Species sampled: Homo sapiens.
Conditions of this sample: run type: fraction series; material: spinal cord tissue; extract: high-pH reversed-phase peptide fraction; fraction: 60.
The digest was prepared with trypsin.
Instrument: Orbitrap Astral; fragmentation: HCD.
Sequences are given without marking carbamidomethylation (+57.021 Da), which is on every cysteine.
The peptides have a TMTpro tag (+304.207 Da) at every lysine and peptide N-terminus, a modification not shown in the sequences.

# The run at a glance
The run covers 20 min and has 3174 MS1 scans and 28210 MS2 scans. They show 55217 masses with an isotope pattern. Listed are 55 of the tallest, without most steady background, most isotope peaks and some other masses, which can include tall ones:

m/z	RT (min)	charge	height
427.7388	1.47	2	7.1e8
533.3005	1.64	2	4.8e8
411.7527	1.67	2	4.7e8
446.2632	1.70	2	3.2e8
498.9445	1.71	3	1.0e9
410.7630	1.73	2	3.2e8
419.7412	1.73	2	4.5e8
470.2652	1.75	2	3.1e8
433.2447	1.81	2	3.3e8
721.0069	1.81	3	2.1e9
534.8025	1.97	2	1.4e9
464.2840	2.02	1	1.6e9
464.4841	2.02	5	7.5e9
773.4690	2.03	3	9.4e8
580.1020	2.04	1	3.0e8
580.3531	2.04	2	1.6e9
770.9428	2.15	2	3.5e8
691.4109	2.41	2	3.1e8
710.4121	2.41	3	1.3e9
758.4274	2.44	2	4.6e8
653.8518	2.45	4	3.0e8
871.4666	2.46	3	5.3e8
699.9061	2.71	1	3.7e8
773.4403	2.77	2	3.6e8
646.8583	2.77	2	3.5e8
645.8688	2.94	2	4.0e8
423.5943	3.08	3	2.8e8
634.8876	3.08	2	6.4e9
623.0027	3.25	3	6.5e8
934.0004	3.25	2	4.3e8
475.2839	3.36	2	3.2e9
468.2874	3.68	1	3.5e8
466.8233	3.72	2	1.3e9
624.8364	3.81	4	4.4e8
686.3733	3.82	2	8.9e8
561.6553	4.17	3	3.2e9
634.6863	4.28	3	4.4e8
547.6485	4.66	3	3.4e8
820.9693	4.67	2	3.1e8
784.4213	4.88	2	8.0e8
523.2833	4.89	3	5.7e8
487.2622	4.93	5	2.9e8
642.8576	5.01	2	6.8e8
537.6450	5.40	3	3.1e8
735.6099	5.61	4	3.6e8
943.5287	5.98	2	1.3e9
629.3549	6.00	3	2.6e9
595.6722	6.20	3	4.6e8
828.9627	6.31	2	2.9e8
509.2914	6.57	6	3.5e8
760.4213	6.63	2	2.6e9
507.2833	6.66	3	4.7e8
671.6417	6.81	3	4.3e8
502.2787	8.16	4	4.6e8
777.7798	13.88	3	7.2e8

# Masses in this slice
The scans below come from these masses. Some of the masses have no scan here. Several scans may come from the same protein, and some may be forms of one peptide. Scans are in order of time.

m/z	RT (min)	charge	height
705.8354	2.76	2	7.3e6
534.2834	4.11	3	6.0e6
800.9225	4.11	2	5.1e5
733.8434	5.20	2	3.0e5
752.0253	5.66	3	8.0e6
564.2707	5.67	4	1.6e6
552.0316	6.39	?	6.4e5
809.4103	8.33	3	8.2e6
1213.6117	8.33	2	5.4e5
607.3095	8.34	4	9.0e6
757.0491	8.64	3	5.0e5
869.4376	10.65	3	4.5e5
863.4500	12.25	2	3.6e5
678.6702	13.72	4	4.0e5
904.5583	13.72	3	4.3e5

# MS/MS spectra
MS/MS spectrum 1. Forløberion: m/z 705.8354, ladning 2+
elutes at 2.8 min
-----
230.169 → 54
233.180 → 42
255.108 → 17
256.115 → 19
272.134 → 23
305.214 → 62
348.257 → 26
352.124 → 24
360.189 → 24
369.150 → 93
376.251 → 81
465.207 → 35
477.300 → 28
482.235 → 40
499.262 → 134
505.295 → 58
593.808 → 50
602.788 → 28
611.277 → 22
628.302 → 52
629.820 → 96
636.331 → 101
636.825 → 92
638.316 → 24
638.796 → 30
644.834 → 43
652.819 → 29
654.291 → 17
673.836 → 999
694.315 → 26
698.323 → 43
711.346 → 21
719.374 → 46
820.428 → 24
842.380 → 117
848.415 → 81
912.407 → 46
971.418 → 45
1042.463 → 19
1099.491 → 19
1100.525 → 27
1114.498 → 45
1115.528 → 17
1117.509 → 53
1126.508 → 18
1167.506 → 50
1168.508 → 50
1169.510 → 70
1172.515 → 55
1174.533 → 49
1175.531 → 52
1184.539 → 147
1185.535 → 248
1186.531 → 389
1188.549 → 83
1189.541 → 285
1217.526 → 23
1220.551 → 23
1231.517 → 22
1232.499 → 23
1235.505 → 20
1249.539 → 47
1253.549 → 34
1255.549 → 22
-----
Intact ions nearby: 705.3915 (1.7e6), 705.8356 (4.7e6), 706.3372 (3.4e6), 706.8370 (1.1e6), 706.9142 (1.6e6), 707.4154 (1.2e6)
Explained peaks:
272.134 → y2 +D[-18.0106]R
499.262 → y4 +LN
628.302 → y5 +E
376.251 → b1 +A
505.295 → b2 +E
636.331 → b3 +M
912.407 → b5 +M[+15.9949]E
255.108 → y2-17
369.150 → y3-17
482.235 → y4-17
611.277 → y5-17
842.380 → y7-64
971.418 → y8-64
719.374 → b4-64
848.415 → b5-64
348.257 → a1
477.300 → a2
673.836 → prec-64^2
305.214 → whole tag
Best hit: AEMM[+15.9949]ELND[-18.0106]R
Assignment confidence: favoured, 80%
Next best: anything else - outside chance, 20%
Source protein: Glial fibrillary acidic protein (GFAP, P14136), if the peptide is right

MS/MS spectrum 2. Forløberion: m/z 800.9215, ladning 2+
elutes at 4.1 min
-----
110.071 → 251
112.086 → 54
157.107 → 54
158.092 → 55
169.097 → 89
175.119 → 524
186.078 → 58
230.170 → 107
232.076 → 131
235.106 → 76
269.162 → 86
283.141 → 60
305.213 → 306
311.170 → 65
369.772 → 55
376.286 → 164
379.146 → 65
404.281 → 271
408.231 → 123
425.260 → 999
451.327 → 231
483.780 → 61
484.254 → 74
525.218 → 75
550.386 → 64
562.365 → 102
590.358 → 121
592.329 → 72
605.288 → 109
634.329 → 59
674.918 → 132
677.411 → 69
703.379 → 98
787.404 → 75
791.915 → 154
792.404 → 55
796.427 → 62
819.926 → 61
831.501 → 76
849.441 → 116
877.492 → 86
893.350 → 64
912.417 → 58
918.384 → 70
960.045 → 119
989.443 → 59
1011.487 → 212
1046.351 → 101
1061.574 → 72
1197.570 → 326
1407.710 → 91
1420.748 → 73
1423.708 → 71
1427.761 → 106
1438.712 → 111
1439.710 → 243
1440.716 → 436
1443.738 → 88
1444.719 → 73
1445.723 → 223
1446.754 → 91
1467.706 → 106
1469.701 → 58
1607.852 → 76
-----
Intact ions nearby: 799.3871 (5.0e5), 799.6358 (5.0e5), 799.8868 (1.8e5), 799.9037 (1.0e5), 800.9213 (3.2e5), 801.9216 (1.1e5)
Explained peaks:
175.119 → y1 +R
425.260 → y3 +HL
912.417 → y7
1011.487 → y8 +V
1197.570 → y9 +W
404.281 → b1 +V
590.358 → b2 +W
1061.574 → b6
157.107 → y1-18
158.092 → y1-17
408.231 → y3-17
376.286 → a1
562.365 → a2
791.915 → prec-18^2
792.404 → prec-17^2
110.071 → imm H
112.086 → imm R-17
305.213 → whole tag
Best hit: VWVNEEDHLR
Assignment confidence: secure, 99%
Source protein: Creatine kinase B-type (CKB, P12277) (or a close relative)

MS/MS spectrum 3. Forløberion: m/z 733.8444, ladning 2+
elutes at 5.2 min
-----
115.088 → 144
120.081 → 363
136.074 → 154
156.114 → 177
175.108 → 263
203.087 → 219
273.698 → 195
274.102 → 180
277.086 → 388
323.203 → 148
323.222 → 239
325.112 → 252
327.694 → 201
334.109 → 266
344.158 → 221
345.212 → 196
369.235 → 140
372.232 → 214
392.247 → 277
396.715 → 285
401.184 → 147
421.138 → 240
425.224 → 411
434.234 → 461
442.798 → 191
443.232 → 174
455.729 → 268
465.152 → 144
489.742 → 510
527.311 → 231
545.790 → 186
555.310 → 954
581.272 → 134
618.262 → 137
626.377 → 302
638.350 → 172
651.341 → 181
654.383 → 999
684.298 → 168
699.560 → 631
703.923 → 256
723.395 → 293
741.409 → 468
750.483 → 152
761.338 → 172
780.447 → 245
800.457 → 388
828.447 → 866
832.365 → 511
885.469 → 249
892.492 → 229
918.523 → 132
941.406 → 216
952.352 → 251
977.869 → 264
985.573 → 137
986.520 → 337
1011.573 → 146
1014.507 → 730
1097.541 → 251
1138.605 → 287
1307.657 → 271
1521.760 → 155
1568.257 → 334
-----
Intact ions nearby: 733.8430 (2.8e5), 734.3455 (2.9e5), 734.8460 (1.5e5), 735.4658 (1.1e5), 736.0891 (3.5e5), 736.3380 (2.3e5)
Explained peaks:
175.108 → y2 +VG
392.247 → b1 +S
555.310 → b2 +Y
654.383 → b3 +V
741.409 → b4 +S
828.447 → b5 +S
885.469 → b6 +G
1014.507 → b7 +E
723.395 → b4-18
1097.541 → b8-64
527.311 → a2
626.377 → a3
986.520 → a7
274.102 → int SGE
334.109 → int GEM[+15.9949]
421.138 → int SGEM[+15.9949]
465.152 → int GEM[+15.9949]M
136.074 → imm Y
Best hit: SYVSSGEM[+15.9949]MVG
Assignment confidence: probable, 90%
Next best: SYVSSGEMM[+15.9949]VG - outside chance, 5%
Positional isomers that this scan does not fully resolve.
Source protein: Glial fibrillary acidic protein (GFAP, P14136)

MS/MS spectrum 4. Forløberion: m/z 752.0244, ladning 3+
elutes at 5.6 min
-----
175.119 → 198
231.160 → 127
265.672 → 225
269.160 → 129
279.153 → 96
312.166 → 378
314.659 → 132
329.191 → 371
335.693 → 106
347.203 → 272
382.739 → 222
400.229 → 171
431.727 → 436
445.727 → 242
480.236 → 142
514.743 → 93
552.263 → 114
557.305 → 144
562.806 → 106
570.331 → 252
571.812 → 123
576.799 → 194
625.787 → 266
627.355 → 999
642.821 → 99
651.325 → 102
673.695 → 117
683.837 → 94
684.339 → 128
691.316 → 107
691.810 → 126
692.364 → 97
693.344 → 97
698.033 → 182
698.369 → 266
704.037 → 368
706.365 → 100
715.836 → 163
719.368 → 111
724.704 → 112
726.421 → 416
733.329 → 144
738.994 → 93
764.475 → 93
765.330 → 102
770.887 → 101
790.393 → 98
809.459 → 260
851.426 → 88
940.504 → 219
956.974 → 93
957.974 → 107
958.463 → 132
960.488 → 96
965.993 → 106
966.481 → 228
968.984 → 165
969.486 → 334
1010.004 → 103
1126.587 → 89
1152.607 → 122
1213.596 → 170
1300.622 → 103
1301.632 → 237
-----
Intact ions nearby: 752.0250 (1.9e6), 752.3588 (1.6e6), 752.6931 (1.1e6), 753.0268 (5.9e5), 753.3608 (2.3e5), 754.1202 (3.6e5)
Explained peaks:
175.119 → y1 +R
329.191 → y3 +PG
400.229 → y4 +A
570.331 → y6 +GL
627.355 → y7 +G
726.421 → y8 +V
231.160 → b1^2 +R
314.659 → b2^2 +S[+79.9663]
445.727 → b4^2 +YV
625.787 → b8^2
691.316 → b9^2 +M
312.166 → y3-17
809.459 → y9-64
940.504 → y10-64
1213.596 → y13-64
1300.622 → y14-64
265.672 → b2-98^2
347.203 → b3-98^2
480.236 → b5-18^2
552.263 → b7-18^2
576.799 → b8-98^2
715.836 → b10-98^2
719.368 → prec-98^3
Best hit: RS[+79.9663]YVSSGEMM[+15.9949]VGGLAPGR
Assignment confidence: favoured, 65%
Next best: RS[+79.9663]YVSSGEM[+15.9949]MVGGLAPGR - outside chance, 30%
Positional isomers that this scan does not fully resolve.
Source protein: Glial fibrillary acidic protein (GFAP, P14136)

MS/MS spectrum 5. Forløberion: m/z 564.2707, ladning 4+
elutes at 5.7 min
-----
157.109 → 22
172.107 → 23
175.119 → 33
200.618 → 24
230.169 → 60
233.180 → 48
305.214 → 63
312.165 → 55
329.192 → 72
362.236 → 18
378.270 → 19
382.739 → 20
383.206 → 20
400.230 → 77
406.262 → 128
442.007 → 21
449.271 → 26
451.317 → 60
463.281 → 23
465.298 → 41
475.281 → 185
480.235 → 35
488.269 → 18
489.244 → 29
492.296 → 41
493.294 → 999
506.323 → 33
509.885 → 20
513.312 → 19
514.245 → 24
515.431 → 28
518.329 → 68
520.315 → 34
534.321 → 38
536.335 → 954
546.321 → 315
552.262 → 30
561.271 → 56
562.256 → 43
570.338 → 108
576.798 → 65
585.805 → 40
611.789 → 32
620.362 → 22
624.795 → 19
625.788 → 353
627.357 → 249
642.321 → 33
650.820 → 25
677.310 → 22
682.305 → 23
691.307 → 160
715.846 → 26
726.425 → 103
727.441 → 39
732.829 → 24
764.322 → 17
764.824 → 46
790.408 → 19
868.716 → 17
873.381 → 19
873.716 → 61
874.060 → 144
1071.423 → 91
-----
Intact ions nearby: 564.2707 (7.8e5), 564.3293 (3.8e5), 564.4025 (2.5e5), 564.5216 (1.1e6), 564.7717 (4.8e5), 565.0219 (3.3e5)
Explained peaks:
175.119 → y1 +R
329.192 → y3 +PG
400.230 → y4 +A
200.618 → y4^2
513.312 → y5 +L
570.338 → y6 +G
627.357 → y7 +G
726.425 → y8 +V
489.244 → b5^2
561.271 → b7^2 +SG
625.788 → b8^2 +E
691.307 → b9^2 +M
764.824 → b10^2 +M[+15.9949]
157.109 → y1-18
312.165 → y3-17
383.206 → y4-17
480.235 → b5-18^2
552.262 → b7-18^2
576.798 → b8-98^2
642.321 → b9-98^2
682.305 → b9-18^2
715.846 → b10-98^2
305.214 → whole tag
Best hit: RSYVS[+79.9663]SGEMM[+15.9949]VGGLAPGR
Assignment confidence: favoured, 65%
Next best: RSYVSS[+79.9663]GEMM[+15.9949]VGGLAPGR - outside chance, 20%; RS[+79.9663]YVSSGEMM[+15.9949]VGGLAPGR - outside chance, 10%
Positional isomers that this scan does not fully resolve.
Source protein: Glial fibrillary acidic protein (GFAP, P14136)

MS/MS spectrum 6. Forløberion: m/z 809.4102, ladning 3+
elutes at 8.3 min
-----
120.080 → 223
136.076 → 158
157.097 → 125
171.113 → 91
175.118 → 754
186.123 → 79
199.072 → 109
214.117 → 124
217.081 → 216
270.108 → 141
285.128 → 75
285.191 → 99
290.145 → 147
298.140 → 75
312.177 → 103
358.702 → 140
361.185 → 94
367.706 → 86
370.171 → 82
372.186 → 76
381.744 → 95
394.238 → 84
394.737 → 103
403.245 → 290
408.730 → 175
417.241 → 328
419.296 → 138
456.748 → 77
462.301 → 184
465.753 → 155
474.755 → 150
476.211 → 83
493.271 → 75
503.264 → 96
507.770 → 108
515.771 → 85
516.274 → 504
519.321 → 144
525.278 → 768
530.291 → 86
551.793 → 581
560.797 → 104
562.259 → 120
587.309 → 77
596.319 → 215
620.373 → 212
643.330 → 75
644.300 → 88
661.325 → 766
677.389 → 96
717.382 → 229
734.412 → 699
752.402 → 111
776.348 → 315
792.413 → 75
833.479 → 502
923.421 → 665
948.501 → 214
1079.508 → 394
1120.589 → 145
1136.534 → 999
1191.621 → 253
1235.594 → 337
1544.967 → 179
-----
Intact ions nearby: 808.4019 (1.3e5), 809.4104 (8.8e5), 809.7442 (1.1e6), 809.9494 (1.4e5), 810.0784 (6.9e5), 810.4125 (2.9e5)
Explained peaks:
175.118 → y1 +R
290.145 → y2 +D
361.185 → y3 +A
562.259 → y5 +SN
661.325 → y6 +V
776.348 → y7 +D
923.421 → y8 +F
1079.508 → y10 +GV
1136.534 → y11 +G
1235.594 → y12 +V
462.301 → b1 +R[+0.9840]
519.321 → b2 +G
620.373 → b3 +T
677.389 → b4 +G
734.412 → b5 +G
367.706 → b5^2
833.479 → b6 +V
417.241 → b6^2
948.501 → b7 +D
474.755 → b7^2
525.278 → b8^2 +T
1120.589 → b9 +A
560.797 → b9^2
1191.621 → b10 +A
596.319 → b10^2
752.402 → b14^2
644.300 → y6-17
717.382 → b5-17
358.702 → b5-18^2
408.730 → b6-17^2
465.753 → b7-18^2
516.274 → b8-18^2
551.793 → b9-18^2
587.309 → b10-18^2
157.097 → int GV
171.113 → int AV
199.072 → int DT-18
214.117 → int GGV
217.081 → int DT
372.186 → int VSNA
120.080 → imm F
Best hit: R[+0.9840]GTGGVDTAAVGGVFDVSNADR
Assignment confidence: probable, 90%
Source protein: Creatine kinase B-type (CKB, P12277)

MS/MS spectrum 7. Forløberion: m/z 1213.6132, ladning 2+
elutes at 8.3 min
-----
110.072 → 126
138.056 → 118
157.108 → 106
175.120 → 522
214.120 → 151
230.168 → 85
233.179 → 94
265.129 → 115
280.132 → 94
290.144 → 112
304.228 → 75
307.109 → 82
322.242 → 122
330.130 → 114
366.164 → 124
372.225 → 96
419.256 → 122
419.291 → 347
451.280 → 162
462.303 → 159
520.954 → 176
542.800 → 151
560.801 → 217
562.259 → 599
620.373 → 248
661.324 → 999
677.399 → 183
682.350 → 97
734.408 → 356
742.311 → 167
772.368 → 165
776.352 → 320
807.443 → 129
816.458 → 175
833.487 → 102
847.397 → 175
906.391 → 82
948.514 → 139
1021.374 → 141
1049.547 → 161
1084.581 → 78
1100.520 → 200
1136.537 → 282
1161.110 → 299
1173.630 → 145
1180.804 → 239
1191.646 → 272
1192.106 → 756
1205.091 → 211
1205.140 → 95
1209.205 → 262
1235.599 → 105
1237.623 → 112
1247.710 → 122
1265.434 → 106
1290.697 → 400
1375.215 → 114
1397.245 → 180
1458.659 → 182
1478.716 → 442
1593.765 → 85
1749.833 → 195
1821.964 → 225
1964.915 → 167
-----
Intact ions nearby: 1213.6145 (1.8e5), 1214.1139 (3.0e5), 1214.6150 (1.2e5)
The same neutral mass as scan 6, in a different charge state and at about the same time. Recurring here: scan 6's b10, y1, y2, y5, y6, y7, y11 and y12.
Explained peaks:
175.120 → y1 +R
290.144 → y2 +D
562.259 → y5 +SNA
661.324 → y6 +V
776.352 → y7 +D
1136.537 → y11
1235.599 → y12 +V
1478.716 → y15 +TAA
1593.765 → y16 +D
1749.833 → y18 +GV
1964.915 → y21 +GTG
462.303 → b1 +R[+0.9840]
620.373 → b3 +GT
677.399 → b4 +G
734.408 → b5 +G
833.487 → b6 +V
948.514 → b7 +D
1049.547 → b8 +T
1191.646 → b10 +AA
1290.697 → b11 +V
157.108 → y1-18
906.391 → y8-17
816.458 → b6-17
1173.630 → b10-18
1205.091 → prec-17^2
214.120 → int GGV
Best hit: R[+0.9840]GTGGVDTAAVGGVFDVSNADR
Assignment confidence: probable, 90%
Source protein: Creatine kinase B-type (CKB, P12277)

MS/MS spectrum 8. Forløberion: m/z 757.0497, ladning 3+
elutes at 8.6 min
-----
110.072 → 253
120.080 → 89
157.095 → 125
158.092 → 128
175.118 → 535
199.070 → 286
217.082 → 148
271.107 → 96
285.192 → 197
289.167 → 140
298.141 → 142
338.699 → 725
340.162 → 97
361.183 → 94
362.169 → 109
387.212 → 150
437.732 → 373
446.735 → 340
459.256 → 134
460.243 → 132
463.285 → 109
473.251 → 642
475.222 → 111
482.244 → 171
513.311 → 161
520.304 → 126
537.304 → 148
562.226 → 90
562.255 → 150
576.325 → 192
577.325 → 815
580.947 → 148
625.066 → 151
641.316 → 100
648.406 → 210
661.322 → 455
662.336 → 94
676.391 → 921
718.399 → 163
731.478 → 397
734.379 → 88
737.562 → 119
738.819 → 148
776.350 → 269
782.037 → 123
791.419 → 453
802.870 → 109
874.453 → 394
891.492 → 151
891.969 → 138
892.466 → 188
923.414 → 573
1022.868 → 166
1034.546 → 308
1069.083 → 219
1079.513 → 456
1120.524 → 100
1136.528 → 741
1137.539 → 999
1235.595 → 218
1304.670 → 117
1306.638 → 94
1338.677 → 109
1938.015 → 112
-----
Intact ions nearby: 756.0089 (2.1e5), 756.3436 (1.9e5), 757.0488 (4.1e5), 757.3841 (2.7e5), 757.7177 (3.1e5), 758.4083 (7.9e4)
Compared with scan 6, the neutral mass is about 157.08 Da lighter. Shared peaks include scan 6's y3, y5, y6, y7, y8, y10, y11 and y12. Moved by the same mass: scan 6's b3 to 463.285 (b2 here), b4 to 520.304 (b3 here), b5 to 577.325 (b4 here), b6 to 676.391 (b5 here), b7 to 791.419 (b6 here).
Explained peaks:
175.118 → y1 +R
361.183 → y3 +AD
475.222 → y4 +N
562.255 → y5 +S
661.322 → y6 +V
776.350 → y7 +D
923.414 → y8 +F
1079.513 → y10 +GV
1136.528 → y11 +G
1235.595 → y12 +V
1306.638 → y13 +A
463.285 → b2 +GT
520.304 → b3 +G
577.325 → b4 +G
676.391 → b5 +V
791.419 → b6 +D
892.466 → b7 +T
1034.546 → b9 +AA
158.092 → y1-17
874.453 → b7-18
157.095 → int GV
199.070 → int DT-18
217.082 → int DT
362.169 → int VFD
120.080 → imm F
1137.539 → y11 M+1
Best hit: GTGGVDTAAVGGVFDVSNADR
Assignment confidence: secure, 99%
Source protein: Creatine kinase B-type (CKB, P12277)

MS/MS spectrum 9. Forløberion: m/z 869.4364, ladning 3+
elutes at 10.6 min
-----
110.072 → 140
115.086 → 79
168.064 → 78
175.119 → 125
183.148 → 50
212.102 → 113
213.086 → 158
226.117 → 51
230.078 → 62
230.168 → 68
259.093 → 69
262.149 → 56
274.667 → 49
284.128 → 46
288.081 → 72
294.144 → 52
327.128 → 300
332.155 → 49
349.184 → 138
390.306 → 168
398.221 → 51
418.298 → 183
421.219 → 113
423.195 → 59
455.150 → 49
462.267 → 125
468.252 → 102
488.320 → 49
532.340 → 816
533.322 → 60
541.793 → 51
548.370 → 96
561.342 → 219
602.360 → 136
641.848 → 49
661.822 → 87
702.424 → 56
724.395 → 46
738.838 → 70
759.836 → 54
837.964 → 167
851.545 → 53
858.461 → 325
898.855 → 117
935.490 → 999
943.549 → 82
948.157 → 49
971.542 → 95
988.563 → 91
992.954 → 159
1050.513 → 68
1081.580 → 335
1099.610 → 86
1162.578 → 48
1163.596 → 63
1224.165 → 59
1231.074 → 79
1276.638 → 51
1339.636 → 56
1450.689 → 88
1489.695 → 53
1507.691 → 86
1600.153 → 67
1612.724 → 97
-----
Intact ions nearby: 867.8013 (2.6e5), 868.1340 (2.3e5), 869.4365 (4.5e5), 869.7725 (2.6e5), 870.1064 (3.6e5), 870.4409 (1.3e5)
Explained peaks:
175.119 → y1 +R
262.149 → y2 +S
349.184 → y3 +S
462.267 → y4 +L
561.342 → y5 +V
724.395 → y6 +Y
935.490 → y8 +PN
468.252 → y8^2
1050.513 → y9 +D
1163.596 → y10 +L
1450.689 → y13 +GDD
1507.691 → y14 +G
418.298 → b1 +L
532.340 → b2 +N
858.461 → b5 +PDN
971.542 → b6 +L
1099.610 → b7 +Q
332.155 → y3-17
1489.695 → y14-18
1081.580 → b7-18
390.306 → a1
943.549 → a6
212.102 → int NP
213.086 → int PD
230.078 → int DN
288.081 → int GDD
327.128 → int NPD
Best hit: LNPDNLQGGDDLDPNYVLSSR
Assignment confidence: secure, 99%
Source protein: Creatine kinase B-type (CKB, P12277)

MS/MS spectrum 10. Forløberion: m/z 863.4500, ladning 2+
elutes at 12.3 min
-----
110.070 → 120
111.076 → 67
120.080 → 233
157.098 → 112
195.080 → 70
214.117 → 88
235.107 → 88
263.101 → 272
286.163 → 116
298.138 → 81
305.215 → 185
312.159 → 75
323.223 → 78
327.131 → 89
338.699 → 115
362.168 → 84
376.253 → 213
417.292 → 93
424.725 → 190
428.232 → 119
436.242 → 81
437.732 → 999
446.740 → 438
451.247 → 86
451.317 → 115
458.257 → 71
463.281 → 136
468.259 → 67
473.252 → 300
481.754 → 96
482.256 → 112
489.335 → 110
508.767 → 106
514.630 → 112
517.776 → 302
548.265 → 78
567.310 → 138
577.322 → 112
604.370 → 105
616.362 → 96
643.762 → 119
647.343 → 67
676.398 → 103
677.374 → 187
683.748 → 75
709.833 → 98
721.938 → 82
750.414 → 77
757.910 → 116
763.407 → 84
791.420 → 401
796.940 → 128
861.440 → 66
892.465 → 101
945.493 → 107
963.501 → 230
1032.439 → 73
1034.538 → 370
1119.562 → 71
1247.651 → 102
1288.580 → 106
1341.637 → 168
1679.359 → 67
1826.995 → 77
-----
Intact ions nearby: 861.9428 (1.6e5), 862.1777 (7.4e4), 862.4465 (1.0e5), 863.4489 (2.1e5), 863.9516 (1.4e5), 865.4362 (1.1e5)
Relative to scan 8, this peptide measures about 543.24 Da lighter. Shared peaks include scan 8's b2, b4, b5, b6, b7 and b9.
Explained peaks:
463.281 → b2 +GT
577.322 → b4 +GG
676.398 → b5 +V
791.420 → b6 +D
892.465 → b7 +T
963.501 → b8 +A
1034.538 → b9 +A
1247.651 → b12 +VGG
362.168 → y3-18
945.493 → b8-18
214.117 → int GGV
120.080 → imm F
305.215 → whole tag
Best hit: GTGGVDTAAVGGVFDV
Assignment confidence: secure, 99%
Source protein: Creatine kinase B-type (CKB, P12277)

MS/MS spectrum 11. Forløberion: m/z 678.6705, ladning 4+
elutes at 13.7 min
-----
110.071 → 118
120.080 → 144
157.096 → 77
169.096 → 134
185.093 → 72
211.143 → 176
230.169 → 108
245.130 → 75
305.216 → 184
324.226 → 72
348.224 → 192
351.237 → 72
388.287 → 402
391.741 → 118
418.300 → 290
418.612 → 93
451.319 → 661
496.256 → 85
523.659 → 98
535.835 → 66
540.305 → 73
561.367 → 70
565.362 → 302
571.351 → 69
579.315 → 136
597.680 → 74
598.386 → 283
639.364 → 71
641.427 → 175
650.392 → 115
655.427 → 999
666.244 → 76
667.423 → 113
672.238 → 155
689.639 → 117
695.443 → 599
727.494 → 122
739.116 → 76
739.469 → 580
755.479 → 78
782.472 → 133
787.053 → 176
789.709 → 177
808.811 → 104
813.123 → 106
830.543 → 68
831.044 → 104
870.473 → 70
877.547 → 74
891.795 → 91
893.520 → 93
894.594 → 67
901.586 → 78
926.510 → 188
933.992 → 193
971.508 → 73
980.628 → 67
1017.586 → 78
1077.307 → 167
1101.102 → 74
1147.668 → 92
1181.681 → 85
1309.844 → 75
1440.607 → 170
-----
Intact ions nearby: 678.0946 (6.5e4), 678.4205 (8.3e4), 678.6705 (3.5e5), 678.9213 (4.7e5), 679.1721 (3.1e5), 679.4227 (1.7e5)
Explained peaks:
451.319 → y1 +K
598.386 → y2 +F
695.443 → y3 +P
348.224 → y3^2
782.472 → y4 +S
391.741 → y4^2
418.300 → b1 +I
565.362 → b2 +F
877.547 → b5 +LAQ
1309.844 → b6 +K
655.427 → b6^2
739.469 → b8^2 +PA
157.096 → int SP-28
169.096 → int PA
185.093 → int SP
211.143 → int PL
245.130 → int PF
324.226 → int PLL
540.305 → int PLLES
561.367 → int QK
120.080 → imm F
305.216 → whole tag
Best hit: IFLAQKPAPLLESPFK
Assignment confidence: secure, 99%
Source protein: AP-3 complex subunit beta-1 (AP3B1, O00203)

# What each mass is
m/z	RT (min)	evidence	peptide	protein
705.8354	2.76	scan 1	AEMM[+15.9949]ELND[-18.0106]R (uncertain)	GFAP, if the peptide is right
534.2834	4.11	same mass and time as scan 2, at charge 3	VWVNEEDHLR	CKB (or a close relative)
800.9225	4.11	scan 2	VWVNEEDHLR	CKB (or a close relative)
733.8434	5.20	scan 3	SYVSSGEM[+15.9949]MVG (site uncertain)	GFAP
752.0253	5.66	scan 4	RS[+79.9663]YVSSGEMM[+15.9949]VGGLAPGR (site uncertain)	GFAP
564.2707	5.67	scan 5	RSYVS[+79.9663]SGEMM[+15.9949]VGGLAPGR (site uncertain)	GFAP
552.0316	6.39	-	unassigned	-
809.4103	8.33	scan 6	R[+0.9840]GTGGVDTAAVGGVFDVSNADR	CKB
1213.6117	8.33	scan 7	R[+0.9840]GTGGVDTAAVGGVFDVSNADR	CKB
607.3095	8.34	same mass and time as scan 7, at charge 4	R[+0.9840]GTGGVDTAAVGGVFDVSNADR	CKB
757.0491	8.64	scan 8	GTGGVDTAAVGGVFDVSNADR	CKB
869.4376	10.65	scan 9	LNPDNLQGGDDLDPNYVLSSR	CKB
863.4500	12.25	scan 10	GTGGVDTAAVGGVFDV	CKB
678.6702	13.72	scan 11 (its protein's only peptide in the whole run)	IFLAQKPAPLLESPFK	AP3B1 (rests on one peptide)
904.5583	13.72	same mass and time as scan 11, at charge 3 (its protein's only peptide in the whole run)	IFLAQKPAPLLESPFK	AP3B1 (rests on one peptide)

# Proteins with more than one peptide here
- Scans 2, 6, 7, 8, 9 and 10: 5 peptides of Creatine kinase B-type (CKB, P12277). These scans cover residues 110-130, 227-236 and 320-341 of its 381 residues. 1 of the peptides could also come from a close relative.
- Scans 3, 4 and 5: 2 peptides of Glial fibrillary acidic protein (GFAP, P14136). These scans cover residues 12-29 of its 432 residues. Scan 1 may belong here too.